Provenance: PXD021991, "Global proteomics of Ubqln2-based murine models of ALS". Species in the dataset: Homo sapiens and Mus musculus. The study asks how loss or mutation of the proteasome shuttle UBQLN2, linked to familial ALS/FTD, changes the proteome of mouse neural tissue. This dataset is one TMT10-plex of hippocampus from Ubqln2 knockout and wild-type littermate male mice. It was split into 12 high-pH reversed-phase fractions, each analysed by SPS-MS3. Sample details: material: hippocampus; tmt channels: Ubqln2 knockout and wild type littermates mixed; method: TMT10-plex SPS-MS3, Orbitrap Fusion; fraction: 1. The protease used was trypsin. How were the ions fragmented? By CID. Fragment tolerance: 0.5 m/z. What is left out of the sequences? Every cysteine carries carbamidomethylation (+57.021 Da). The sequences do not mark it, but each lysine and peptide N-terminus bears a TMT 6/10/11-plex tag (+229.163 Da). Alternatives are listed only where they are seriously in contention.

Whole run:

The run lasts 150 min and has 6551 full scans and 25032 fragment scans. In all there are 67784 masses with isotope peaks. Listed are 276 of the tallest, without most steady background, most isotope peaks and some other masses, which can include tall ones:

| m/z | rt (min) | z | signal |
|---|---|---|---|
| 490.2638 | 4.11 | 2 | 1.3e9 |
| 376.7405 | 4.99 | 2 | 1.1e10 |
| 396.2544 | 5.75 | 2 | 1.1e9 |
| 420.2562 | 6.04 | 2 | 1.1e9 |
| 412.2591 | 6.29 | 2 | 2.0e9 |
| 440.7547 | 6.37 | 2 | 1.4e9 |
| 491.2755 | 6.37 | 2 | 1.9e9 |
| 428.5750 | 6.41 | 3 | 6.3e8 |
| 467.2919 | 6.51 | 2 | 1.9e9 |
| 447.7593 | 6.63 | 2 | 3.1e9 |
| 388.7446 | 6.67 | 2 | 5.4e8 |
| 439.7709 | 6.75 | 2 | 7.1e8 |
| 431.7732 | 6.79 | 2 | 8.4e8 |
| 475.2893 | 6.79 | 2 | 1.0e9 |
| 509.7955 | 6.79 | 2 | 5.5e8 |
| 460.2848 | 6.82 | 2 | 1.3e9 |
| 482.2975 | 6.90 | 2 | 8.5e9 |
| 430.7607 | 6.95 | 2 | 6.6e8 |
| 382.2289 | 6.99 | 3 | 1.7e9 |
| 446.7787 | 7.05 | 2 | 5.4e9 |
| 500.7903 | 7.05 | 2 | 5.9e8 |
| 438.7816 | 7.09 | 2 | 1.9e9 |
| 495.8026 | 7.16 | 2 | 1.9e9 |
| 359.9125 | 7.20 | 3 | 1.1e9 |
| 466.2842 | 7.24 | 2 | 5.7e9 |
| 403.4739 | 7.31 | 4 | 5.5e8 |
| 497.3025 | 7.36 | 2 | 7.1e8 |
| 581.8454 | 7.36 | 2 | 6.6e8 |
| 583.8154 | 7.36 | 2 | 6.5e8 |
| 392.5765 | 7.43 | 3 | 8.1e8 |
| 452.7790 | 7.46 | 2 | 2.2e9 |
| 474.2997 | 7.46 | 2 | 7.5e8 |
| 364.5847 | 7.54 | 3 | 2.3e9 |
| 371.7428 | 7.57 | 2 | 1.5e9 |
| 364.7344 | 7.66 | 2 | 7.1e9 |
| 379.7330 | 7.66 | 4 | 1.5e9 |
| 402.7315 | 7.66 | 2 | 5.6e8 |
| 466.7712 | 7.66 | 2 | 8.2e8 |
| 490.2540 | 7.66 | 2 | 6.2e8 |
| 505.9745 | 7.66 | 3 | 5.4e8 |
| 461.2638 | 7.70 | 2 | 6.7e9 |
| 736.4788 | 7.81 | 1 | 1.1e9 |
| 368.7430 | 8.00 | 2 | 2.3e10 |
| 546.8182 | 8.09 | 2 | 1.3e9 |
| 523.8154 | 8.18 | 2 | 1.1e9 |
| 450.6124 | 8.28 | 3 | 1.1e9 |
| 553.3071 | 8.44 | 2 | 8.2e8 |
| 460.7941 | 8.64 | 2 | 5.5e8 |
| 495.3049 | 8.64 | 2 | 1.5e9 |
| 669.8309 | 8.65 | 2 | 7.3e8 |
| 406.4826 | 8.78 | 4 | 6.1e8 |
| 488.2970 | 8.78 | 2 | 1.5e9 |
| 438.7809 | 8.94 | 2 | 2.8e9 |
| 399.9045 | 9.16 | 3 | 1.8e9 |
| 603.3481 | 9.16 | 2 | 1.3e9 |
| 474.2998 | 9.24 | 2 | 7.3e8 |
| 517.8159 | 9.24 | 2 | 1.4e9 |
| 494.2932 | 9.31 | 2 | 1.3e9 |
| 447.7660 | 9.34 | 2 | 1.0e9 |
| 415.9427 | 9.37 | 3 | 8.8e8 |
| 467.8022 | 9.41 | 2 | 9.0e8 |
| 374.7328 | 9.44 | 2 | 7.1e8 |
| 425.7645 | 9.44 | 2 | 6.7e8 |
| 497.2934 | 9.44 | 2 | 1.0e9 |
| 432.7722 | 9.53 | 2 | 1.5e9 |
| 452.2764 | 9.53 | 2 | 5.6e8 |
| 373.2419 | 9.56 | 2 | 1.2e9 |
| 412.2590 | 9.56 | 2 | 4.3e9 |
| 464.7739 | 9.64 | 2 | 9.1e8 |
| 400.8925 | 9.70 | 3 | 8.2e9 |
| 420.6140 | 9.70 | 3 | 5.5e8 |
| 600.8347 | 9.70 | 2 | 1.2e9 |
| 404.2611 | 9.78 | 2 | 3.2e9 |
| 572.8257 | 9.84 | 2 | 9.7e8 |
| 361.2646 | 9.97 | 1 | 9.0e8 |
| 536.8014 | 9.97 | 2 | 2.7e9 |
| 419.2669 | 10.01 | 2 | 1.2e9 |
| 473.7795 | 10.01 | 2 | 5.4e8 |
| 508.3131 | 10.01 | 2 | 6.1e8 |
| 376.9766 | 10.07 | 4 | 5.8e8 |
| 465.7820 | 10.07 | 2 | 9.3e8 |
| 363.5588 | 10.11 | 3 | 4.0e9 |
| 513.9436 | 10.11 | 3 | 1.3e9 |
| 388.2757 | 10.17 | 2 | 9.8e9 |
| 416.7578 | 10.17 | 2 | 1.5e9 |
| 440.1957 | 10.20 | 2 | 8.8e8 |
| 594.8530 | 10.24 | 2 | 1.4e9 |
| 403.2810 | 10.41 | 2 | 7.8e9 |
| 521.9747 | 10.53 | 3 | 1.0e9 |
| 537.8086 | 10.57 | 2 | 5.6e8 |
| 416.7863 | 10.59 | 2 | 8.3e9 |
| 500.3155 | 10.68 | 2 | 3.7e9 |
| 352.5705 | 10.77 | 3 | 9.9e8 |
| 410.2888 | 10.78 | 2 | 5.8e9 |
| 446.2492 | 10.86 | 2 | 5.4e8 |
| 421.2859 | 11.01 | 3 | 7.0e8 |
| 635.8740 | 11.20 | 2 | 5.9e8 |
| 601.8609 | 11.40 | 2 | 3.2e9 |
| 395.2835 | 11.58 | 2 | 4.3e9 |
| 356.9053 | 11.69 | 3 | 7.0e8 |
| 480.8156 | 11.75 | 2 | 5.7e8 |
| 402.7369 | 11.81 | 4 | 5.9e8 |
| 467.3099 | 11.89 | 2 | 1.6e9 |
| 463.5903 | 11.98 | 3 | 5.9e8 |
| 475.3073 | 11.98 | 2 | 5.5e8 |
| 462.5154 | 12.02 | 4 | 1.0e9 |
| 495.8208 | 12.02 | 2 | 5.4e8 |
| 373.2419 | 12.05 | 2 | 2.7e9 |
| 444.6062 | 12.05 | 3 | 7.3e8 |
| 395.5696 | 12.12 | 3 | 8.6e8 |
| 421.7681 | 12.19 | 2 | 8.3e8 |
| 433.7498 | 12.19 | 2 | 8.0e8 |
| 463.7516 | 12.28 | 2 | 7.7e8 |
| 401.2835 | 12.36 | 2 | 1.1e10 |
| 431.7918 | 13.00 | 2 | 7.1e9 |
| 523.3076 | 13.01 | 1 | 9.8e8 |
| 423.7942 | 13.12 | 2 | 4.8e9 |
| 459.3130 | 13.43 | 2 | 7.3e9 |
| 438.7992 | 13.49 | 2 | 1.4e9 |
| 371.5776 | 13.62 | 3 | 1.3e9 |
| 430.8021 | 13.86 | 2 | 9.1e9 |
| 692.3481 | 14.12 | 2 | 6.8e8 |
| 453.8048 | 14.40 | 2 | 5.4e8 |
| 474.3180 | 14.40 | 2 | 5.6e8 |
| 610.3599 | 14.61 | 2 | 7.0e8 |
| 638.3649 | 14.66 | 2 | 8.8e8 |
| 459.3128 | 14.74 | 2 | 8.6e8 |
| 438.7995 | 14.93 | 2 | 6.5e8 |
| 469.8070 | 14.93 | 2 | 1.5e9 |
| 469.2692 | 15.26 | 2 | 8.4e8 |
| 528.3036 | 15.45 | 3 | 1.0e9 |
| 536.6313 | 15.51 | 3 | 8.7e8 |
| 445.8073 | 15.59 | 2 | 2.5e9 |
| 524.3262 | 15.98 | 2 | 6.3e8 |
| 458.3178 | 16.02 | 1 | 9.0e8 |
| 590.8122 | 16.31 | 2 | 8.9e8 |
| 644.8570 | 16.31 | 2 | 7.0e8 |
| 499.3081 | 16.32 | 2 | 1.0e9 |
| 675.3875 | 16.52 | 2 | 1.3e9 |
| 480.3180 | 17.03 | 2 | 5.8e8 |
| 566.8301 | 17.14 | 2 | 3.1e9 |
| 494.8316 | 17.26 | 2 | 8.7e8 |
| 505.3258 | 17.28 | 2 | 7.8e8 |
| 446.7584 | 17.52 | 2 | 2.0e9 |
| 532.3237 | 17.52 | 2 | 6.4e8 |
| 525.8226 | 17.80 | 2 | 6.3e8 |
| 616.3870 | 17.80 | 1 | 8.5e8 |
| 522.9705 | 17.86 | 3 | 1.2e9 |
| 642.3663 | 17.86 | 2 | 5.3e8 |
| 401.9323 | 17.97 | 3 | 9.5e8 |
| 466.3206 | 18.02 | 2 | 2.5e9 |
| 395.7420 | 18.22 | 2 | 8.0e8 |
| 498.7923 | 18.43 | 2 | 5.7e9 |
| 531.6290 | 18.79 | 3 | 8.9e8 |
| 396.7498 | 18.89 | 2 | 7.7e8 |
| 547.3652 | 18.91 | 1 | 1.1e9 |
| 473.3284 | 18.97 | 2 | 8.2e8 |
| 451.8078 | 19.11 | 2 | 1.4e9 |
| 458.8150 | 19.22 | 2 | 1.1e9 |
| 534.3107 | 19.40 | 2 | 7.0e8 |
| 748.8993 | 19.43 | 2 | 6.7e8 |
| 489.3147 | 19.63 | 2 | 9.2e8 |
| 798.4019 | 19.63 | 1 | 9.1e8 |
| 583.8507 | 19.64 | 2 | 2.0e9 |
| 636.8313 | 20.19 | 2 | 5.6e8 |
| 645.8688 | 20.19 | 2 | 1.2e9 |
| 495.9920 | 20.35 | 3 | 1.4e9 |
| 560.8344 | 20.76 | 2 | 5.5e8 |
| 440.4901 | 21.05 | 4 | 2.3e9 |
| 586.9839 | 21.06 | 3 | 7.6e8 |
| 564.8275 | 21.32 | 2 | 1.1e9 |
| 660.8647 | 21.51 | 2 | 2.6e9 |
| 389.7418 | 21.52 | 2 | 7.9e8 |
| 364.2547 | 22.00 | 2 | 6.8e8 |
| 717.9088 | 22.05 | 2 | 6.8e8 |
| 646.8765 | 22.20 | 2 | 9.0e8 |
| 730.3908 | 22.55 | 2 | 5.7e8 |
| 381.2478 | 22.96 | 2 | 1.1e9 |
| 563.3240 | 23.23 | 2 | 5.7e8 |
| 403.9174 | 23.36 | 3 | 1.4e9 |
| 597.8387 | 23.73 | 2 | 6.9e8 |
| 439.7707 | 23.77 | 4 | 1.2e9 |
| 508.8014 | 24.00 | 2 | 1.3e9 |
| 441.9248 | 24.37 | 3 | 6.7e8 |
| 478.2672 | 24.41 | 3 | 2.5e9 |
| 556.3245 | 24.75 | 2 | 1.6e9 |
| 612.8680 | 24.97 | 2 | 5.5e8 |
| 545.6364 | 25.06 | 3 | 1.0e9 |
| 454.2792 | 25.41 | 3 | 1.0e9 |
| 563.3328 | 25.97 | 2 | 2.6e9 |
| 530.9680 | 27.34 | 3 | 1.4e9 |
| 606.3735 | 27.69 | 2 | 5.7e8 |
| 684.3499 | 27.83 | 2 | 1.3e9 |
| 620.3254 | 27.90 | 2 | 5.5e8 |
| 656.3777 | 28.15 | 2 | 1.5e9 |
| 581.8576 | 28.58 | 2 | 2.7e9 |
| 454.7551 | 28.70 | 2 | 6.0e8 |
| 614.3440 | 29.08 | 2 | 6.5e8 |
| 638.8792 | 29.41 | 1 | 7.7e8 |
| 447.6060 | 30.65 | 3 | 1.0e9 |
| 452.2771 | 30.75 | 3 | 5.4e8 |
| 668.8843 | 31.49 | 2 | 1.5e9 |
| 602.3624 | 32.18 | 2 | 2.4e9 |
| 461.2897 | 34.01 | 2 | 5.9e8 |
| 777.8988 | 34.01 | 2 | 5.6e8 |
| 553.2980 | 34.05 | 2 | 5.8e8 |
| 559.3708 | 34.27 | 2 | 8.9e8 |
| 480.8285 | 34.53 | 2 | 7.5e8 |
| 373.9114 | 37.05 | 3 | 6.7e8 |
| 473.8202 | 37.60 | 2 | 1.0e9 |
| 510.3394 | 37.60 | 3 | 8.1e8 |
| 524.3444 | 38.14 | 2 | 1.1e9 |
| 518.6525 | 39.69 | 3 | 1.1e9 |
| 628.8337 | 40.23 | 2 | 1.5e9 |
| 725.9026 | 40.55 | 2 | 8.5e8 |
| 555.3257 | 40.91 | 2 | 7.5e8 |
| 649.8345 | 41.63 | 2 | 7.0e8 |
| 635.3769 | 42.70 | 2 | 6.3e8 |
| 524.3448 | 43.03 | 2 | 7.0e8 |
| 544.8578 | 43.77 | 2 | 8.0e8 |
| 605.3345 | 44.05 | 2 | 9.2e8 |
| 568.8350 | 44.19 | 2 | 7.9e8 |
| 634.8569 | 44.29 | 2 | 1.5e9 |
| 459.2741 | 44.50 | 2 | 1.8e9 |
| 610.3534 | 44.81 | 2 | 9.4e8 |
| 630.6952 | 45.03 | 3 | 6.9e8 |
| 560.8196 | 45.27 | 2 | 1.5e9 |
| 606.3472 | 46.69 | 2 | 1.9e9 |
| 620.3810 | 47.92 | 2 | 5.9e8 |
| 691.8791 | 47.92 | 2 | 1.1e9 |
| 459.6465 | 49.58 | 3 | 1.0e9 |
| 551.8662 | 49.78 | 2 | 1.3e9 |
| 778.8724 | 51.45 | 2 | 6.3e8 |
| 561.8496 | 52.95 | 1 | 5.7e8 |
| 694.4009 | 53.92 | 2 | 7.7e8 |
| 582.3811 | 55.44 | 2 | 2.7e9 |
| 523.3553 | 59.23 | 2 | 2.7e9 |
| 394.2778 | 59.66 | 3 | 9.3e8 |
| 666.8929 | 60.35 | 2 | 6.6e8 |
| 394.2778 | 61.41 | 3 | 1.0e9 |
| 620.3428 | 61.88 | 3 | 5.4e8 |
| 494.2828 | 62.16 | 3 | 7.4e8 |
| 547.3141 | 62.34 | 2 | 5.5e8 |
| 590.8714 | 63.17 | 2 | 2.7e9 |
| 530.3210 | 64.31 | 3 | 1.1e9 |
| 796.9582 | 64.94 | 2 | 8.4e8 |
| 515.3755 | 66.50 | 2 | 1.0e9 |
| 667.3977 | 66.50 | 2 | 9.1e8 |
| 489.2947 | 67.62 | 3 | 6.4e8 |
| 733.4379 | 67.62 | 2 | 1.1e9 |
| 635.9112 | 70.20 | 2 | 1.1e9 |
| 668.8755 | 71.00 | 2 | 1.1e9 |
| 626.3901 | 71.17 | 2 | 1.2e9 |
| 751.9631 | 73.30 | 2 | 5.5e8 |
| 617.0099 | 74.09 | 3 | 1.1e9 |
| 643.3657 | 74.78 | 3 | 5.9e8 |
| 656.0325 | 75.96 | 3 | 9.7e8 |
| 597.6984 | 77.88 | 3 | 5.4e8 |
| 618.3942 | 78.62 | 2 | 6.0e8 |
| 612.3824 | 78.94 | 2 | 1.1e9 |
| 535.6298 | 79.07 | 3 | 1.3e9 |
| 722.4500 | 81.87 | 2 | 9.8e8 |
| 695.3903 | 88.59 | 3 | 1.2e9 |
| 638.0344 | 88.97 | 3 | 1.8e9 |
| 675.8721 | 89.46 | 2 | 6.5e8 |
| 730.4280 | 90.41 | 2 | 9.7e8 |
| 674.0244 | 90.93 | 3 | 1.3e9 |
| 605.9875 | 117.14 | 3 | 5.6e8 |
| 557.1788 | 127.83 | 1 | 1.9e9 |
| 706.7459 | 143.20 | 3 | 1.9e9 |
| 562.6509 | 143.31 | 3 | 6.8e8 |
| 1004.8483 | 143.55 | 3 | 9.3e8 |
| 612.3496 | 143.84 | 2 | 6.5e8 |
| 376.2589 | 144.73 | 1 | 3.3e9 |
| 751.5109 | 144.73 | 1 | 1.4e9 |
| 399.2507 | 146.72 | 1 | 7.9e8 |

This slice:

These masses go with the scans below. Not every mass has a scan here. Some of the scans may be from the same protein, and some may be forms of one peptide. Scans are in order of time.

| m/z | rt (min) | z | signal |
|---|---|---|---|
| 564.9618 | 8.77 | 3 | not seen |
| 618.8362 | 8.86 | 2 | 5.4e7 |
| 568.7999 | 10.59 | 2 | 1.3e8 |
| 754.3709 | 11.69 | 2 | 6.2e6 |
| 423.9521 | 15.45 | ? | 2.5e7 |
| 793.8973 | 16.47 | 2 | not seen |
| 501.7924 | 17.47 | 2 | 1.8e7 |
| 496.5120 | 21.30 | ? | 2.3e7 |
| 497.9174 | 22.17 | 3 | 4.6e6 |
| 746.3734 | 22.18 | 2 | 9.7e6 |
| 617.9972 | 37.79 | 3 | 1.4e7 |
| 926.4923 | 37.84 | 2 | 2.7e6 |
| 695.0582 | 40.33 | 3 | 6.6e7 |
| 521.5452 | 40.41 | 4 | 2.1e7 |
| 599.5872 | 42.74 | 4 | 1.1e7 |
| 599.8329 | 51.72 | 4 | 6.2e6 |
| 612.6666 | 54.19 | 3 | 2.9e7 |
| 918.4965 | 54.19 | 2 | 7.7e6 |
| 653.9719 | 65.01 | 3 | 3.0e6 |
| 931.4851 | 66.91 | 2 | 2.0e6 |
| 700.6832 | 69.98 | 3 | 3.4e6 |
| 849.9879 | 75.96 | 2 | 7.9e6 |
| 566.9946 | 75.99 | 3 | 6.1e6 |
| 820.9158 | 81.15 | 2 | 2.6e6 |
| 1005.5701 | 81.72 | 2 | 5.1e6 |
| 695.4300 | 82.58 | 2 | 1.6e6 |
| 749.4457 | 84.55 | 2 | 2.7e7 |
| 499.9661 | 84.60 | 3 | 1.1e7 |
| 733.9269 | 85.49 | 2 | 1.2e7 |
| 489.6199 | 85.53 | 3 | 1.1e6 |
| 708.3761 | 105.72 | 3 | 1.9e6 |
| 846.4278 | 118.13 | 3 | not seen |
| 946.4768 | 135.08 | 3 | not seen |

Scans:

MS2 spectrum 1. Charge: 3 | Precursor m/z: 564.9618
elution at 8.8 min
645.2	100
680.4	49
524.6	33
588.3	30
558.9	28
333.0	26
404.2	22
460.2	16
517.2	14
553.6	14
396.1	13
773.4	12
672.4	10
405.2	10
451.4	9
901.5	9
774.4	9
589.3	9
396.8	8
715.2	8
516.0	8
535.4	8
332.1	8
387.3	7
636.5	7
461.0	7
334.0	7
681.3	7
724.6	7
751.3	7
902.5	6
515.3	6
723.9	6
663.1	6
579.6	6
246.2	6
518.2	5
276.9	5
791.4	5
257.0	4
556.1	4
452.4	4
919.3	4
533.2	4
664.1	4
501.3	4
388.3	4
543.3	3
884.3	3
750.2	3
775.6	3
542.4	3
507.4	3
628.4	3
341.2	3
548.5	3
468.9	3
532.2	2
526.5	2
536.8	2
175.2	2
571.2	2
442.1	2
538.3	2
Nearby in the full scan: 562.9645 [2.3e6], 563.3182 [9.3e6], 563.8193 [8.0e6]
Likeliest peptide: ASM[Oxidation]QQQQQLASAR via the M+1 peak
Probability: 90%
Also possible: SSSPGQHHSPLSSR [5%]
Protein: Chromatin target of PRMT1 protein (Chtop, Q9CY57)
Annotated peaks, assuming the first: 175.2 y1, 246.2 y2, 333.0 y3, 404.2 y4, 517.2 y5, 773.4 y7, 901.5 y8, 791.4 b5, 396.1 b5^2, 919.3 b6, 460.2 b6^2, 524.6 b7^2, 588.3 b8^2, 680.4 b10^2, 451.4 y8^2 or b6-H2O^2, 645.2 y6 or b9^2, 558.9 precursor-H2O^3, 518.2 y5 isotope, 902.5 y8 isotope

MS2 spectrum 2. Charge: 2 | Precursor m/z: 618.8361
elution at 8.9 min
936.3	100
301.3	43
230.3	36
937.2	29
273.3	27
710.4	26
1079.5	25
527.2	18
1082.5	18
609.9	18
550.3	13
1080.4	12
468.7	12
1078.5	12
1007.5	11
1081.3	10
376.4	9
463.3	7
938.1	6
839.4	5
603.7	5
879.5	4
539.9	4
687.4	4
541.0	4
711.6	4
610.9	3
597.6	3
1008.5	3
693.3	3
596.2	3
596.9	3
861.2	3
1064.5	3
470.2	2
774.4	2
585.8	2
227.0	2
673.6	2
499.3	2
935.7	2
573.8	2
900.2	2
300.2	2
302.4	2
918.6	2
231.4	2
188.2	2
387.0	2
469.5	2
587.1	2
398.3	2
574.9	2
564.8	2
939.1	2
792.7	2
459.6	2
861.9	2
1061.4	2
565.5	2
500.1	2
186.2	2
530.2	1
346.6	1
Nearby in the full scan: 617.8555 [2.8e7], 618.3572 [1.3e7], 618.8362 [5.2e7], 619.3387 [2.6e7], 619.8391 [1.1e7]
Likeliest peptide: APECSSK
Probability: 99%
Protein: Guided entry of tail-anchored proteins factor CAMLG (Camlg, P49070)
Annotated peaks: 376.4 y1, 463.3 y2, 550.3 y3, 710.4 y4, 839.4 y5, 936.3 y6, 468.7 y6^2, 301.3 b1, 527.2 b3, 687.4 b4, 774.4 b5, 693.3 y4-NH3, 273.3 a1, 499.3 a3, 609.9 precursor-H2O^2, 937.2 y6 isotope

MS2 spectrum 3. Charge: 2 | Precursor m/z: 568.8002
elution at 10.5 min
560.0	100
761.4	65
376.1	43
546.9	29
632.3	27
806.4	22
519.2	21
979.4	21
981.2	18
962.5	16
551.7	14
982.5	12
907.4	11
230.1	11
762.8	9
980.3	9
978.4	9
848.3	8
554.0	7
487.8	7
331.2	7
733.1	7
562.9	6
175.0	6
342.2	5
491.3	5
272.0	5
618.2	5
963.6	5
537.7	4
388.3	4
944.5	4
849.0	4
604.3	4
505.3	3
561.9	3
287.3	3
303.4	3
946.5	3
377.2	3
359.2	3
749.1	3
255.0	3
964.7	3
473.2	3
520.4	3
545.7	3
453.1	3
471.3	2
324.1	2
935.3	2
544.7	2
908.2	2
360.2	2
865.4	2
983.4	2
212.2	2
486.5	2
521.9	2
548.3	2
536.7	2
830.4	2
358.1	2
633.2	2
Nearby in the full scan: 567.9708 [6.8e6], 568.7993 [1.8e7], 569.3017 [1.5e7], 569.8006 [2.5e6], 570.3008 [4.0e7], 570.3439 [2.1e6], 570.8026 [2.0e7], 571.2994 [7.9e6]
Likeliest peptide: TGMIESNR
Probability: 99%
Protein: Disks large homolog 3 (Dlg3, P70175)
Annotated peaks: 175.0 y1, 376.1 y3, 505.3 y4, 806.4 y7, 331.2 b1, 388.3 b2, 519.2 b3, 632.3 b4, 761.4 b5, 848.3 b6, 962.5 b7, 358.1 y3-H2O, 830.4 b6-H2O, 944.5 b7-H2O, 491.3 a3, 604.3 a4, 560.0 precursor-H2O^2, 377.2 y3 isotope, 520.4 b3 isotope, 633.2 b4 isotope, 963.6 b7 isotope

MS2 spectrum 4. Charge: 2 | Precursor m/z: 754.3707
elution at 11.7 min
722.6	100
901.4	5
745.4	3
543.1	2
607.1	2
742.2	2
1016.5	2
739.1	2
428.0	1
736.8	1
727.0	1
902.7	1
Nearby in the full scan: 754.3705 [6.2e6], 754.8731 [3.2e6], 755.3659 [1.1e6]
Likeliest peptide: M[Oxidation]DDSSYTSK
Probability: 90%
Protein: PALM2-AKAP2 fusion protein (Pakap, O54931) (or a close relative)
Annotated peaks: 901.4 y6, 607.1 b3, 745.4 precursor-H2O^2

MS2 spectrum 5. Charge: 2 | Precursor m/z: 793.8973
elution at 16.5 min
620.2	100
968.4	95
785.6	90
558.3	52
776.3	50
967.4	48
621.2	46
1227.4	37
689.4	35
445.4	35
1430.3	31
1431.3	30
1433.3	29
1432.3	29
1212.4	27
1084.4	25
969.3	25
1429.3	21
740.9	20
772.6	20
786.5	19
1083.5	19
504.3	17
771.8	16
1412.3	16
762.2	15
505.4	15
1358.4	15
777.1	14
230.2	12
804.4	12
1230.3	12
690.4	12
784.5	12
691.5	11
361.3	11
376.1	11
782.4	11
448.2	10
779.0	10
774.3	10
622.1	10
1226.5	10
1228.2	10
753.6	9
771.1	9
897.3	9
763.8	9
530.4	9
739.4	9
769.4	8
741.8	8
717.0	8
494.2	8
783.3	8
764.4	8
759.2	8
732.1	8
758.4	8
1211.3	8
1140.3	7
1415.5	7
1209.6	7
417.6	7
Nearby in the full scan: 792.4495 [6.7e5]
Likeliest peptide: MSGDYNGEQK
Probability: 99%
Protein: Inactive phospholipase C-like protein 1 (Plcl1, Q3USB7)
Annotated peaks: 376.1 y1, 504.3 y2, 804.4 y5, 967.4 y6, 1226.5 y9, 361.3 b1, 448.2 b2, 620.2 b4, 897.3 b6, 1083.5 b8, 1211.3 b9, 1209.6 y9-NH3, 785.6 precursor-NH3^2, 621.2 b4 isotope

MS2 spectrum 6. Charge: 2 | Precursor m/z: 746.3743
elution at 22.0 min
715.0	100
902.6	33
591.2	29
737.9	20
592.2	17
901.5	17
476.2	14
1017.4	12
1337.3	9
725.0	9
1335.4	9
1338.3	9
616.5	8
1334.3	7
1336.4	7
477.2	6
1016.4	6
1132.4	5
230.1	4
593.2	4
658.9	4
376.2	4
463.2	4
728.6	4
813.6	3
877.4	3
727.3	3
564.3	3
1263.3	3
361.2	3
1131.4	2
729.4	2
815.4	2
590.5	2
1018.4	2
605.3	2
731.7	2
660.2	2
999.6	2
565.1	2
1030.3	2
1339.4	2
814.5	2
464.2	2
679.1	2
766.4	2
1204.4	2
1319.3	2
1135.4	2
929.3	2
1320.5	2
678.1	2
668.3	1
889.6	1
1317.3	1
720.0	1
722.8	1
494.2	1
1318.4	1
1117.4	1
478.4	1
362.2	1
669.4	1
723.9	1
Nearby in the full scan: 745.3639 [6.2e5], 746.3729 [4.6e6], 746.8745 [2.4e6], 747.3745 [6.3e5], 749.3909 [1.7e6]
Likeliest peptide: MDDSSYTSK
Probability: 99%
Protein: PALM2-AKAP2 fusion protein (Pakap, O54931) (or a close relative)
Annotated peaks: 376.2 y1, 463.2 y2, 564.3 y3, 727.3 y4, 901.5 y6, 1016.4 y7, 1131.4 y8, 361.2 b1, 476.2 b2, 591.2 b3, 660.2 b4-H2O, 477.2 b2 isotope

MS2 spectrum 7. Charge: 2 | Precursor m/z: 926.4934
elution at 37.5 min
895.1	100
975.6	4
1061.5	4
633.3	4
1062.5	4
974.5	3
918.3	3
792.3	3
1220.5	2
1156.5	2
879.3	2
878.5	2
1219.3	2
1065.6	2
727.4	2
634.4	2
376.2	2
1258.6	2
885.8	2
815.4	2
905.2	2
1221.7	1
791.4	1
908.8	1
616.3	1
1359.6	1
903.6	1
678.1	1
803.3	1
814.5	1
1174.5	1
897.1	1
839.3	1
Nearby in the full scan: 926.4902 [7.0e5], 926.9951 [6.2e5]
Likeliest peptide: TVTM[Oxidation]ISPEDEQK
Probability: 90%
Protein: Uncharacterized protein KIAA0513 (Kiaa0513, Q8R0A7)
Annotated peaks: 376.2 y1, 633.3 y3, 974.5 y6, 1061.5 y7, 878.5 b6, 975.6 b7, 1156.5 y8-H2O, 634.4 y3 isotope

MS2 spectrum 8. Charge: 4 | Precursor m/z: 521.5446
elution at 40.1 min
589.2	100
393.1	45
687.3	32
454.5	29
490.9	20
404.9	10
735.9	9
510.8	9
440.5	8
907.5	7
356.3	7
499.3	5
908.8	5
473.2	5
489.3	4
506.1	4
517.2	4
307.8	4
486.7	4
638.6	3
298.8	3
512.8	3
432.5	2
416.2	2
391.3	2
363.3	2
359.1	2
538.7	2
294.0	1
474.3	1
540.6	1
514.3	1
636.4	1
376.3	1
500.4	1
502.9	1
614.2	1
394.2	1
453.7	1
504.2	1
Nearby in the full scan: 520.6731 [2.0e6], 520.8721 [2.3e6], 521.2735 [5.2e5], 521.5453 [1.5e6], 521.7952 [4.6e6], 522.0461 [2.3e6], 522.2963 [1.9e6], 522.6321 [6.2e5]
Likeliest peptide: DATPPPVPAERPSYK
Probability: 99%
Protein: DmX-like protein 2 (Dmxl2, Q8BPN8)
Annotated peaks: 440.5 y5^2, 589.2 y8^2, 393.1 y8^3, 638.6 y9^2, 687.3 y10^2, 735.9 y11^2, 490.9 y11^3, 416.2 b2, 404.9 b6^2, 907.5 b7, 454.5 b7^2, 499.3 b3-H2O, 489.3 a3, 500.4 b3-H2O isotope

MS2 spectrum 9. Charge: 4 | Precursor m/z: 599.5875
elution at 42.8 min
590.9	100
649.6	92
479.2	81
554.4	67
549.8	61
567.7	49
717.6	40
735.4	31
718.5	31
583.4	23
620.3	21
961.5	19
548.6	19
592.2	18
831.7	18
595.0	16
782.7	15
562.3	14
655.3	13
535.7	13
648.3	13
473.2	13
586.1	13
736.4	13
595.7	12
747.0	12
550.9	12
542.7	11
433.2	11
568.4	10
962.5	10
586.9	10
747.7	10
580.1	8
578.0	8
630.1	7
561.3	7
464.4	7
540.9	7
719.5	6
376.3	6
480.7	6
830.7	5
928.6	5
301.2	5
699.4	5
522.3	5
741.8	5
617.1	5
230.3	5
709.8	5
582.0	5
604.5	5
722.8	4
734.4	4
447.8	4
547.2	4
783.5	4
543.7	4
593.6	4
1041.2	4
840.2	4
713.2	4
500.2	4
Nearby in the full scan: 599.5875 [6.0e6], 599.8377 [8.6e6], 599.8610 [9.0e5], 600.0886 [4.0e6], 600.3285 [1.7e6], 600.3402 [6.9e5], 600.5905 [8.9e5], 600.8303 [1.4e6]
Likeliest peptide: AFLSSPEHVNRPINGNGK
Probability: 99%
Protein: Glutathione S-transferase P 2 (Gstp2, P46425) (or a close relative)
Annotated peaks: 376.3 y1, 433.2 y2, 547.2 y3, 928.6 y7, 542.7 y8^2, 649.6 y10^2, 479.2 y11^3, 554.4 y13^3, 583.4 y14^3, 301.2 b1, 561.3 b3, 648.3 b4, 735.4 b5, 961.5 b7, 549.8 b8^2, 734.4 b11^2, 655.3 b16^3, 782.7 y12^2 or b12^2, 736.4 b5 isotope, 962.5 b7 isotope

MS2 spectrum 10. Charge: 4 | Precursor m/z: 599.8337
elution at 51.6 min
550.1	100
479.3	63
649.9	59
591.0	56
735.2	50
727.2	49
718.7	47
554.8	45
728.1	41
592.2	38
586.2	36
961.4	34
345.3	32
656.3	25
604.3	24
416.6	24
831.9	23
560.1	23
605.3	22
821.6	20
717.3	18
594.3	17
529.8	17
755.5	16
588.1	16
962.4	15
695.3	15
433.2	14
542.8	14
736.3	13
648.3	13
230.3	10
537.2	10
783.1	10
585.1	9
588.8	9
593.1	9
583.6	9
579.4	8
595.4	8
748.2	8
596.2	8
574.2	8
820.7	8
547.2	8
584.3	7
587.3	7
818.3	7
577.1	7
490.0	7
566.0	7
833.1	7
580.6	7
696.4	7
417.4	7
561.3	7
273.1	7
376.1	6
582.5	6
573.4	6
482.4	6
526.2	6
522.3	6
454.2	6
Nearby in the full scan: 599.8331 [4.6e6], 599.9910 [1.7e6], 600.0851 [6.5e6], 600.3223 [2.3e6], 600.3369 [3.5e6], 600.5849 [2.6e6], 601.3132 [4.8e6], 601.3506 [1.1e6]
Likeliest peptide: AFLSSPEHVNRPIN[Deamidated]GNGK
Probability: 45%
Also possible: AFLSSPEHVN[Deamidated]RPINGNGK [30%]; AFLSSPEHVNRPINGN[Deamidated]GK [15%]
Protein: Glutathione S-transferase P 2 (Gstp2, P46425) (or a close relative)
Annotated peaks, assuming the first: 376.1 y1, 433.2 y2, 547.2 y3, 604.3 y4, 649.9 y10^2, 718.7 y11^2, 479.3 y11^3, 831.9 y13^2, 554.8 y13^3, 648.3 b4, 735.2 b5, 961.4 b7, 550.1 b8^2, 656.3 b10^2, 560.1 b13^3, 586.2 y4-H2O, 717.3 b5-H2O, 273.1 a1, 783.1 b12^2 or y12^2, 736.3 b5 isotope, 962.4 b7 isotope

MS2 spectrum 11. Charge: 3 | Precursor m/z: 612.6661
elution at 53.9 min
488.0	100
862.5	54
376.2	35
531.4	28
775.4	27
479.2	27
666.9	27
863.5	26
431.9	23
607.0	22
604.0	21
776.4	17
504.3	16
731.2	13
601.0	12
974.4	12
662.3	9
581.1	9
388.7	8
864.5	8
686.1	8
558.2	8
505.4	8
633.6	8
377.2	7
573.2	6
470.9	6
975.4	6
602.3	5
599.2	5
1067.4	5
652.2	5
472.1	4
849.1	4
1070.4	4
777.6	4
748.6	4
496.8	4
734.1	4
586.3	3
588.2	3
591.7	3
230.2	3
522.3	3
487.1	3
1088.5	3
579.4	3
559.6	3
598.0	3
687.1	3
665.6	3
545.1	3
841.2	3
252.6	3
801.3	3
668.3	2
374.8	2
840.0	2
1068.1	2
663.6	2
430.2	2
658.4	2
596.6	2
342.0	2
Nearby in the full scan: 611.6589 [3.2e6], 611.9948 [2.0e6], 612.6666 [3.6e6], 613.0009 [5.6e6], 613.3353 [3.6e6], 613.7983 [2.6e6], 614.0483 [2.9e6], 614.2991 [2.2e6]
Compared with scan 7, the neutral mass is about 16.00 Da lighter. Shared peaks include that scan's y1 and y6. Moved by the same mass: scan 7's b6 to 862.5.
Likeliest peptide: TVTMISPEDEQK
Probability: 99%
Protein: Uncharacterized protein KIAA0513 (Kiaa0513, Q8R0A7)
Annotated peaks: 376.2 y1, 504.3 y2, 974.4 y6, 488.0 y6^2, 430.2 b2, 662.3 b4, 775.4 b5, 862.5 b6, 431.9 b6^2, 1088.5 b8, 602.3 b9^2, 666.9 b10^2, 479.2 y6-NH3^2 or y6-H2O^2, 531.4 b3 or y7^2, 731.2 b11^2 or y4-NH3, 607.0 precursor-H2O^3, 377.2 y1 isotope, 776.4 b5 isotope, 863.5 b6 isotope, 975.4 y6 isotope

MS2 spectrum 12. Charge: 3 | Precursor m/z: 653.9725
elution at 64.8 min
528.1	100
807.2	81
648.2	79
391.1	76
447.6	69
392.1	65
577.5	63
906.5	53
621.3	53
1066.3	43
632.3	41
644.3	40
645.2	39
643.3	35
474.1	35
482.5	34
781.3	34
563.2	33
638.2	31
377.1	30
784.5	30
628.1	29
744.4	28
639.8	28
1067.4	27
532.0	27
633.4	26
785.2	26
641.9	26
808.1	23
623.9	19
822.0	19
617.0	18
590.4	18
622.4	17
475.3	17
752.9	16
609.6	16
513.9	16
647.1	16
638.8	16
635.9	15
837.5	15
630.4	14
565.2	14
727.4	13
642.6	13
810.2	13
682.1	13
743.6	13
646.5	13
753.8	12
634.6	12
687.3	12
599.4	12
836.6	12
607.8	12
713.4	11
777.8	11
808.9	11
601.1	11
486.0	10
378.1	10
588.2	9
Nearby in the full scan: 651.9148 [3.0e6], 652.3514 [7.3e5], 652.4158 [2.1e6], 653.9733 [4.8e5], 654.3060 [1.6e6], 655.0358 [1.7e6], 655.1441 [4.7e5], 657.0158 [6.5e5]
Likeliest peptide: EDLGHLCVWNDGCR
Probability: 99%
Protein: Plexin-D1 (Plxnd1, Q3UH93)
Annotated peaks: 621.3 y5, 807.2 y6, 906.5 y7, 1066.3 y8, 590.4 y9^2, 687.3 y11^2, 743.6 y12^2, 474.1 b2, 644.3 b4, 781.3 b5, 391.1 b5^2, 447.6 b6^2, 528.1 b7^2, 577.5 b8^2, 727.4 b10^2, 785.2 b11^2, 648.2 precursor-H2O^3, 622.4 y5 isotope, 808.1 y6 isotope, 1067.4 y8 isotope

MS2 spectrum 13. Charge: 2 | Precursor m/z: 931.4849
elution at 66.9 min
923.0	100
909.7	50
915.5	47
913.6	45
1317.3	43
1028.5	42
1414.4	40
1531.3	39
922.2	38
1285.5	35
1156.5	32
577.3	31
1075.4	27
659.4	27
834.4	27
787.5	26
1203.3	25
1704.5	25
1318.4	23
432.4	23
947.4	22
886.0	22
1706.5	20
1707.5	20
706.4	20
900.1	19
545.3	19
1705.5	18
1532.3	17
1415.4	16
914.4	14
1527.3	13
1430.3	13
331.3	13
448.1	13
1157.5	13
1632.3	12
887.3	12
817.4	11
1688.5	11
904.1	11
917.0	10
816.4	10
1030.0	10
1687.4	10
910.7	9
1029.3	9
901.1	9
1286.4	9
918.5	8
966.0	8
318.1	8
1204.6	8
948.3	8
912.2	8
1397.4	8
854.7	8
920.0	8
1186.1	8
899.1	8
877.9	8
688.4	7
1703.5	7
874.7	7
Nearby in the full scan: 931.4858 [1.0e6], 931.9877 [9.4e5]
Likeliest peptide: TTLNQQIQEELCR
Probability: 99%
Protein: Golgb1 protein (Golgb1, B2RWW2)
Annotated peaks: 448.1 y3, 577.3 y4, 706.4 y5, 834.4 y6, 947.4 y7, 1075.4 y8, 1203.3 y9, 1317.3 y10, 1531.3 y12, 331.3 b1, 432.4 b2, 545.3 b3, 659.4 b4, 787.5 b5, 915.5 b6, 1028.5 b7, 1156.5 b8, 1285.5 b9, 318.1 y2-NH3, 688.4 y5-H2O, 816.4 y6-H2O, 817.4 y6-NH3, 922.2 precursor-H2O^2, 948.3 y7 isotope, 1157.5 b8 isotope, 1286.4 b9 isotope, 1318.4 y10 isotope, 1532.3 y12 isotope

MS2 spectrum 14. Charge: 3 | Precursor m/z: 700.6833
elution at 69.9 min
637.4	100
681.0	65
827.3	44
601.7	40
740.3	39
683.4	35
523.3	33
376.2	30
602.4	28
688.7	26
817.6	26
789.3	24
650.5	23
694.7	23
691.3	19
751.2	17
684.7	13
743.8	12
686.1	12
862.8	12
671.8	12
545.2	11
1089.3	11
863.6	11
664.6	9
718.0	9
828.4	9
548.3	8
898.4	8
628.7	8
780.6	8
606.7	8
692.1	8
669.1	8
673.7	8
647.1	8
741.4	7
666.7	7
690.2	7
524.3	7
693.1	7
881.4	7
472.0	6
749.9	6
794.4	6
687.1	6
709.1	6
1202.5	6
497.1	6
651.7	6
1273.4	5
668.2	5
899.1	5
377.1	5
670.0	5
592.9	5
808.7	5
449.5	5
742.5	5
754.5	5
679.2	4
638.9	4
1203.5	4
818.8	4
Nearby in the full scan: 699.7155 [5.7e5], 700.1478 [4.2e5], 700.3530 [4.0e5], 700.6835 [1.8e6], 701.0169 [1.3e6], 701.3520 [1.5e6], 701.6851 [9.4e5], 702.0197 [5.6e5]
Likeliest peptide: CYTGSYQLASGCFK
Probability: 99%
Protein: Protein furry homolog (Fry, E9Q8I9)
Annotated peaks: 376.2 y1, 523.3 y2, 683.4 y3, 740.3 y4, 827.3 y5, 898.4 y6, 1089.3 b7, 545.2 b7^2, 1202.5 b8, 601.7 b8^2, 1273.4 b9, 637.4 b9^2, 681.0 b10^2, 789.3 b12^2, 862.8 b13^2, 881.4 y6-NH3, 592.9 b8-H2O^2, 671.8 b10-H2O^2, 628.7 b9-H2O^2 or b9-NH3^2, 694.7 precursor-H2O^3, 377.1 y1 isotope, 524.3 y2 isotope, 741.4 y4 isotope, 828.4 y5 isotope, 1203.5 b8 isotope

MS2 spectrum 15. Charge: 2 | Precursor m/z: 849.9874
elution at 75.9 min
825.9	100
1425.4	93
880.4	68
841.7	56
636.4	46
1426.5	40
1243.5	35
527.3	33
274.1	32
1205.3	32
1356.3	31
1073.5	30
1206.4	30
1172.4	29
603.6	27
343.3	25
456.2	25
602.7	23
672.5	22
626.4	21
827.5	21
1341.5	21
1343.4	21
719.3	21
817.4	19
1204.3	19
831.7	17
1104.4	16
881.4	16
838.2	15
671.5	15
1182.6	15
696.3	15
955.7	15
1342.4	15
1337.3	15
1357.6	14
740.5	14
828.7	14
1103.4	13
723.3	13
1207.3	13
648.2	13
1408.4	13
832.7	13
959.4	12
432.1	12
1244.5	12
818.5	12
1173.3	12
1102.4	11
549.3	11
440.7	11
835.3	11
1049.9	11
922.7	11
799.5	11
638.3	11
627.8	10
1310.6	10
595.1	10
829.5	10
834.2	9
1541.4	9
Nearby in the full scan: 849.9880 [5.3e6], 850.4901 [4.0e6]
Likeliest peptide: LLAVNNTNLQDVR
Probability: 99%
Protein: Disks large homolog 3 (Dlg3, P70175)
Annotated peaks: 274.1 y2, 959.4 y8, 1073.5 y9, 1172.4 y10, 1243.5 y11, 1356.3 y12, 343.3 b1, 456.2 b2, 527.3 b3, 626.4 b4, 740.5 b5, 1182.6 b9, 1310.6 b10, 1425.4 b11, 723.3 b5-NH3, 841.7 precursor-NH3^2, 1173.3 y10 isotope, 1244.5 y11 isotope, 1426.5 b11 isotope

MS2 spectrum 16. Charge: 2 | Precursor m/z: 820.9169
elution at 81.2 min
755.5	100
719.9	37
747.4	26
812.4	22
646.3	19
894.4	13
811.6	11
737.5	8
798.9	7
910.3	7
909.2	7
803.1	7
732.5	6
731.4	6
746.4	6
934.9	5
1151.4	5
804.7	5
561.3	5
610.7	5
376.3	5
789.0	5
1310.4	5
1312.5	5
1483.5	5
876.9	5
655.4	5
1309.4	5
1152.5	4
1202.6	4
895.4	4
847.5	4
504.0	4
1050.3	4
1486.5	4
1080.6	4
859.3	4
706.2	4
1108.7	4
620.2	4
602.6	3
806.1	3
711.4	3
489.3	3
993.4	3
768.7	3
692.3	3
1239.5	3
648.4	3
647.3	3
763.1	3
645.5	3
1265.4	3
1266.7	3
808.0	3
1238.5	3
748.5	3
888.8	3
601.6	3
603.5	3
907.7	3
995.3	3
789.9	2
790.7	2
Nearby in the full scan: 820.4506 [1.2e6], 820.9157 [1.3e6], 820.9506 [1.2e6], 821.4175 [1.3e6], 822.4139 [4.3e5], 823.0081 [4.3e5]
Likeliest peptide: VTMSVSTDTSAEAL
Probability: 99%
Protein: Cannabinoid receptor 1 (Cnr1, P47746)
Annotated peaks: 894.4 y9, 993.4 y10, 1312.5 y13, 561.3 b3, 648.4 b4, 747.4 b5, 1238.5 b10, 620.2 a4, 811.6 precursor-H2O^2, 748.5 b5 isotope, 895.4 y9 isotope

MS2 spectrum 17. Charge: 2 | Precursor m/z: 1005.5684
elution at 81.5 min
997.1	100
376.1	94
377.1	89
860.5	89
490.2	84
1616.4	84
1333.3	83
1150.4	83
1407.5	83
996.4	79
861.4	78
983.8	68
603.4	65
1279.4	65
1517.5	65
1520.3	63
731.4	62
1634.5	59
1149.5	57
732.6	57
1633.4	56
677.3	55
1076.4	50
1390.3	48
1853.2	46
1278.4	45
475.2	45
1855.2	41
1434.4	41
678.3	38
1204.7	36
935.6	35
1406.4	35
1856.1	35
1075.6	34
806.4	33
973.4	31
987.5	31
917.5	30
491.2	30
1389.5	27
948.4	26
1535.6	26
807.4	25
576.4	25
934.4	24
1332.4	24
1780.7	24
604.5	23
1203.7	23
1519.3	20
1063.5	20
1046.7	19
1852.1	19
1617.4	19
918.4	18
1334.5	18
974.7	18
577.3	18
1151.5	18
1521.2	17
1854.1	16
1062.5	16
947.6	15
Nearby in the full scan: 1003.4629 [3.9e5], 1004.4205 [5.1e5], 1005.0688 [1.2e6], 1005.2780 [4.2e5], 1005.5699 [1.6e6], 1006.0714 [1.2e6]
Likeliest peptide: FLLQESQQETTVK via the M+1 peak
Probability: 45%
Also possible: FLLQESQQ[Deamidated]ETTVK [30%]; FLLQESQ[Deamidated]QETTVK [5%]; something unlisted [20%]
Protein: DmX-like protein 2 (Dmxl2, Q8BPN8)
Annotated peaks, assuming the first: 376.1 y1, 475.2 y2, 576.4 y3, 677.3 y4, 806.4 y5, 934.4 y6, 1062.5 y7, 1149.5 y8, 1278.4 y9, 1406.4 y10, 490.2 b2, 603.4 b3, 731.4 b4, 860.5 b5, 947.6 b6, 1075.6 b7, 1203.7 b8, 1332.4 b9, 917.5 y6-NH3, 1389.5 y10-NH3, 491.2 b2 isotope, 604.5 b3 isotope, 918.4 y6-NH3 isotope

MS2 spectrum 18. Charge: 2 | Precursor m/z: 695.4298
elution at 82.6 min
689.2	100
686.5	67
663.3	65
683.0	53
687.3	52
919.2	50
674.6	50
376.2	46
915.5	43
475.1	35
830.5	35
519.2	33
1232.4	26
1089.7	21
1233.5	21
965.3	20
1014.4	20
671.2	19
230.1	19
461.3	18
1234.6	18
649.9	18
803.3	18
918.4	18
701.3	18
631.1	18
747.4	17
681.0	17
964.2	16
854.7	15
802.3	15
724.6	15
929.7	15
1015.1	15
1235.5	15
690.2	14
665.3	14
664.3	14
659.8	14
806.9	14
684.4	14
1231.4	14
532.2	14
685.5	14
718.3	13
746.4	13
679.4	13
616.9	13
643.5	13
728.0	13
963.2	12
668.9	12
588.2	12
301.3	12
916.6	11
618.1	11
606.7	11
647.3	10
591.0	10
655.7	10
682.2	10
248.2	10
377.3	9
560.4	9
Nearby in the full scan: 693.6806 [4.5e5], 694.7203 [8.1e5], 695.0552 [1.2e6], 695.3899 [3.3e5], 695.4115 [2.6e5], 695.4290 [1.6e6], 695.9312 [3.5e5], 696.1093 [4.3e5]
Likeliest peptide: ACVELLVK
Probability: 99%
Protein: Ankyrin repeat and IBR domain-containing protein 1 (Ankib1, Q6ZPS6)
Annotated peaks: 376.2 y1, 475.1 y2, 588.2 y3, 701.3 y4, 830.5 y5, 929.7 y6, 1089.7 y7, 301.3 b1, 461.3 b2, 560.4 b3, 689.2 b4, 802.3 b5, 915.5 b6, 1014.4 b7, 684.4 y4-NH3, 671.2 b4-H2O, 532.2 a3, 686.5 precursor-H2O^2, 377.3 y1 isotope, 690.2 b4 isotope, 916.6 b6 isotope

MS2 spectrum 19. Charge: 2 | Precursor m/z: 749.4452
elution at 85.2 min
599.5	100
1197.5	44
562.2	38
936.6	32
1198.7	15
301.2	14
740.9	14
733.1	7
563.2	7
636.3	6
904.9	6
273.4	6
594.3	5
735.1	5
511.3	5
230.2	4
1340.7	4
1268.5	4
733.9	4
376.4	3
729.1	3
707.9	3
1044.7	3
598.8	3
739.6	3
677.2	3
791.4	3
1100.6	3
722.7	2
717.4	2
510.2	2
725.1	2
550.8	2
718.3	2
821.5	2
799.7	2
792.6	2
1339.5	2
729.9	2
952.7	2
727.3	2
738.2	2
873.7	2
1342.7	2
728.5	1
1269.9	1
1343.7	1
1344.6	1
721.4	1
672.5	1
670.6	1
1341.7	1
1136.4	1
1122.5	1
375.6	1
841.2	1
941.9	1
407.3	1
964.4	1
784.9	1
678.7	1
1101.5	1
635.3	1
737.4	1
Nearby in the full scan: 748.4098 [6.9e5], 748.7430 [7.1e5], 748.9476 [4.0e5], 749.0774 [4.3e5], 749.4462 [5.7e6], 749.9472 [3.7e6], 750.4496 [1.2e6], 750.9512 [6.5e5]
Likeliest peptide: APPVLNDWK
Probability: 99%
Protein: DmX-like protein 2 (Dmxl2, Q8BPN8)
Annotated peaks: 376.4 y1, 562.2 y2, 791.4 y4, 1100.6 y7, 550.8 y7^2, 1197.5 y8, 599.5 y8^2, 301.2 b1, 594.3 b4, 936.6 b7, 273.4 a1, 563.2 y2 isotope, 1101.5 y7 isotope

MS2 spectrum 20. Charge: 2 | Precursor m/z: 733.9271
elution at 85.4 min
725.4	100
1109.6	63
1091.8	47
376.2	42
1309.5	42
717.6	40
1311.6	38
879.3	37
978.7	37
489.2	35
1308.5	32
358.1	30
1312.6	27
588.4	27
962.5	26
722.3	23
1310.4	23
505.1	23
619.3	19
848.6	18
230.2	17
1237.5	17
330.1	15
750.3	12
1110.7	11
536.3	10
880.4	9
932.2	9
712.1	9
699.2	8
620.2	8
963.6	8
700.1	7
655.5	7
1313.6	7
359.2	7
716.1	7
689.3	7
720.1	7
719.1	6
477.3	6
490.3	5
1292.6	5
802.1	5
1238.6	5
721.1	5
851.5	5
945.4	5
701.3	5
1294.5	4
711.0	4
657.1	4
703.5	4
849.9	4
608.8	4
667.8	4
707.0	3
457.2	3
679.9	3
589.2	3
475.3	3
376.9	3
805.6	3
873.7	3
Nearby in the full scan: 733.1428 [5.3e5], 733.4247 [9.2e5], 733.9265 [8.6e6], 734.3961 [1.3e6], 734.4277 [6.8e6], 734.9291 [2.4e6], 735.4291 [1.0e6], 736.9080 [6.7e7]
Likeliest peptide: QFNMEVLK
Probability: 99%
Protein: Protein furry homolog (Fry, E9Q8I9)
Annotated peaks: 376.2 y1, 489.2 y2, 588.4 y3, 717.6 y4, 848.6 y5, 962.5 y6, 1109.6 y7, 358.1 b1, 505.1 b2, 619.3 b3, 750.3 b4, 879.3 b5, 945.4 y6-NH3, 330.1 a1, 477.3 a2, 722.3 a4, 851.5 a5, 490.3 y2 isotope, 589.2 y3 isotope, 620.2 b3 isotope, 880.4 b5 isotope, 963.6 y6 isotope, 1110.7 y7 isotope

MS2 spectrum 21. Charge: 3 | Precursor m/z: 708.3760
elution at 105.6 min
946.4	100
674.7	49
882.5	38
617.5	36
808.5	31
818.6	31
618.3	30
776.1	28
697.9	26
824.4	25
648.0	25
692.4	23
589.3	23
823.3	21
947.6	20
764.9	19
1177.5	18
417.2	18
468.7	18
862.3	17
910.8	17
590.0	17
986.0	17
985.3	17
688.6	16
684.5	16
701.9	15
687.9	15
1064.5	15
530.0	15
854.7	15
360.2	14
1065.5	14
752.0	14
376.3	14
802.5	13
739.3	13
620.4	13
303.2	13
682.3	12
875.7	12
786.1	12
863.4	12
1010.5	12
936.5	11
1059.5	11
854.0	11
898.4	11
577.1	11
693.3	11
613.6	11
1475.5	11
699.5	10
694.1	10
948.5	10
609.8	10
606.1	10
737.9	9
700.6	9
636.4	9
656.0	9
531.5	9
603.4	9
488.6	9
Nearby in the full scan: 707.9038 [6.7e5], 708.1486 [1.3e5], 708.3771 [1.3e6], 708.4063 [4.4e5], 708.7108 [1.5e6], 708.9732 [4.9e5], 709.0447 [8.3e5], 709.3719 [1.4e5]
Likeliest peptide: LTESYIQLGLQCAGGAGR
Probability: 99%
Protein: Plexin-D1 (Plxnd1, Q3UH93)
Annotated peaks: 303.2 y3, 360.2 y4, 417.2 y5, 648.0 y7, 776.1 y8, 1059.5 y11, 530.0 y11^2, 823.3 b5, 936.5 b6, 1064.5 b7, 1177.5 b8, 617.5 b9^2, 674.7 b10^2, 1475.5 b11, 818.6 b12^2, 854.0 b13^2, 882.5 b14^2, 910.8 b15^2, 946.4 y10 or b16^2

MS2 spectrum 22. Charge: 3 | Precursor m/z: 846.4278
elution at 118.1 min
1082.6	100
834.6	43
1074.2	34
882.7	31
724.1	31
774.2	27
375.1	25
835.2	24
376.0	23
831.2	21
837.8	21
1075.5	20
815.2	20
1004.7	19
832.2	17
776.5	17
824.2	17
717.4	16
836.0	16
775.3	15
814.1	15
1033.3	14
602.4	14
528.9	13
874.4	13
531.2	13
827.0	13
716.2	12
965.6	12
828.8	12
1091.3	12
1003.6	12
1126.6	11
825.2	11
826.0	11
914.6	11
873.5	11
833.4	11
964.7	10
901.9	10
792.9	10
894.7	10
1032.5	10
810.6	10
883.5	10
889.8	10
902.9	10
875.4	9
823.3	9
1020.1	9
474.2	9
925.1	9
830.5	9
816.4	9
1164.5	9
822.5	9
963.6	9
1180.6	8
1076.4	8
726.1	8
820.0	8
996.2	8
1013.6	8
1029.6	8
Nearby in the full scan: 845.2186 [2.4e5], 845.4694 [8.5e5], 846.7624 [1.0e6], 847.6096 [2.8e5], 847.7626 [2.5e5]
Likeliest peptide: LMELSATVENETDTGDAGVSLR
Probability: 99%
Protein: Centrosomal protein of 170 kDa (Cep170, Q6A065)
Annotated peaks: 375.1 y3, 531.2 y5, 602.4 y6, 717.4 y7, 774.2 y8, 1091.3 y11, 716.2 b4, 874.4 b6, 724.1 b11^2, 882.7 b14^2, 474.2 y4 or b2, 1032.5 y20^2 or b18^2, 775.3 y8 isotope

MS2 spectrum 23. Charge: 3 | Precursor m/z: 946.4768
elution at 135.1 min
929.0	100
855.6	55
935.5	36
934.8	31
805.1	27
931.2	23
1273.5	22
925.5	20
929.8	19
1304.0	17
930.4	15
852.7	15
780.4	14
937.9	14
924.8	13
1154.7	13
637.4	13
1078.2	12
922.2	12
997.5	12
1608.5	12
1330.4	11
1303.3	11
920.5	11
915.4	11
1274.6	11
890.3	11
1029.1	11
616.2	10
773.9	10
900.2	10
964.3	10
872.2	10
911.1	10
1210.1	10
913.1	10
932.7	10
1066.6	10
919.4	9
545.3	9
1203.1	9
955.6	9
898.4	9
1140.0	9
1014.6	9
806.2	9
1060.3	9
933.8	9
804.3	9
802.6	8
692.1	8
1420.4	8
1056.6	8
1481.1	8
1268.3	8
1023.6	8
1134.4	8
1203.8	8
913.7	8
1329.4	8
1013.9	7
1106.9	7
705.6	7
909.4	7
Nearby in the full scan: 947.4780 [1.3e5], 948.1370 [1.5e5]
Likeliest peptide: QFGM[Oxidation]APSIGPVSFPEAQEGLM[Oxidation]GIGR
Probability: 90%
Protein: Mitochondrial inner membrane m-AAA protease component paraplegin (Spg7, Q3ULF4)
Annotated peaks: 1273.5 y12, 637.4 y12^2, 804.3 y15^2, 852.7 y16^2, 937.9 y18^2, 780.4 b5, 964.3 b7, 1134.4 b9, 1304.0 b23^2, 545.3 b3-NH3, 773.9 b13-H2O^2, 1060.3 b18^2 or b8-NH3, 1274.6 y12 isotope

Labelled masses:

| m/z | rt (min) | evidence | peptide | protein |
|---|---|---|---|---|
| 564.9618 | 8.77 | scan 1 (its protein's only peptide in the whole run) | ASM[Oxidation]QQQQQLASAR via the M+1 peak | Chtop (rests on one peptide) |
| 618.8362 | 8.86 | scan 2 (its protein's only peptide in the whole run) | APECSSK | Camlg (rests on one peptide) |
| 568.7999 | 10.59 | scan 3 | TGMIESNR | Dlg3 |
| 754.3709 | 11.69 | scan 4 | M[Oxidation]DDSSYTSK | Pakap (or a close relative) |
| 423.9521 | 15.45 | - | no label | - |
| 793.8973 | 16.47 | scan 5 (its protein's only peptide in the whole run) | MSGDYNGEQK | Plcl1 (rests on one peptide) |
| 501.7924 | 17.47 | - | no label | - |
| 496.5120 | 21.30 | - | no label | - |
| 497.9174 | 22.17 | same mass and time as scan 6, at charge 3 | MDDSSYTSK | Pakap (or a close relative) |
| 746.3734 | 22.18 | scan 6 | MDDSSYTSK | Pakap (or a close relative) |
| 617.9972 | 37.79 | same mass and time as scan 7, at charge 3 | TVTM[Oxidation]ISPEDEQK | Kiaa0513 |
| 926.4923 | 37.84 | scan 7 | TVTM[Oxidation]ISPEDEQK | Kiaa0513 |
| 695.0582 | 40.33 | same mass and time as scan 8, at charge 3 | DATPPPVPAERPSYK | Dmxl2 |
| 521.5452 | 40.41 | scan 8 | DATPPPVPAERPSYK | Dmxl2 |
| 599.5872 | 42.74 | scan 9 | AFLSSPEHVNRPINGNGK | Gstp2 (or a close relative) |
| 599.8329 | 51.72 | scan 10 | AFLSSPEHVNRPIN[Deamidated]GNGK (site uncertain) | Gstp2 (or a close relative) |
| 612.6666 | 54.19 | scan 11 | TVTMISPEDEQK | Kiaa0513 |
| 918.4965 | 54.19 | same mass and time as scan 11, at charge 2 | TVTMISPEDEQK | Kiaa0513 |
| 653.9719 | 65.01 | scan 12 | EDLGHLCVWNDGCR | Plxnd1 |
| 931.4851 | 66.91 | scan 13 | TTLNQQIQEELCR | Golgb1 |
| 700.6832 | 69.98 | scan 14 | CYTGSYQLASGCFK | Fry |
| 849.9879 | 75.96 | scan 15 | LLAVNNTNLQDVR | Dlg3 |
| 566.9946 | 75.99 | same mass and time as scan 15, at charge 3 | LLAVNNTNLQDVR | Dlg3 |
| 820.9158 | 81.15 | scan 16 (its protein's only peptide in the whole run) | VTMSVSTDTSAEAL | Cnr1 (rests on one peptide) |
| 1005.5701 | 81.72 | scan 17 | FLLQESQQETTVK via the M+1 peak (modification uncertain) | Dmxl2 |
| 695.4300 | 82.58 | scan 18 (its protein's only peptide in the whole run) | ACVELLVK | Ankib1 (rests on one peptide) |
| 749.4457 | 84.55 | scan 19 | APPVLNDWK | Dmxl2 |
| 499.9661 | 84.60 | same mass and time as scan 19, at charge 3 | APPVLNDWK | Dmxl2 |
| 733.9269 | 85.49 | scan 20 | QFNMEVLK | Fry |
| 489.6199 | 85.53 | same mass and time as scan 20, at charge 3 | QFNMEVLK | Fry |
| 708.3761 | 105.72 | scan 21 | LTESYIQLGLQCAGGAGR | Plxnd1 |
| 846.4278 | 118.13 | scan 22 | LMELSATVENETDTGDAGVSLR | Cep170 |
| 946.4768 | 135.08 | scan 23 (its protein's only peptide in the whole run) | QFGM[Oxidation]APSIGPVSFPEAQEGLM[Oxidation]GIGR | Spg7 (rests on one peptide) |

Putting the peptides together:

- Scans 3 and 15: 2 peptides of Disks large homolog 3 (Dlg3, P70175). These scans cover residues 296-308 and 602-609 of its 849 residues.
- Scans 8, 17 and 19: 3 peptides of DmX-like protein 2 (Dmxl2, Q8BPN8). These scans cover residues 153-161, 2176-2188 and 2427-2441 of its 3032 residues.
- Scans 12 and 21: 2 peptides of Plexin-D1 (Plxnd1, Q3UH93). These scans cover residues 336-353 and 865-878 of its 1925 residues.
- Scans 14 and 20: 2 peptides of Protein furry homolog (Fry, E9Q8I9). These scans cover residues 1227-1240 and 2270-2277 of its 3020 residues.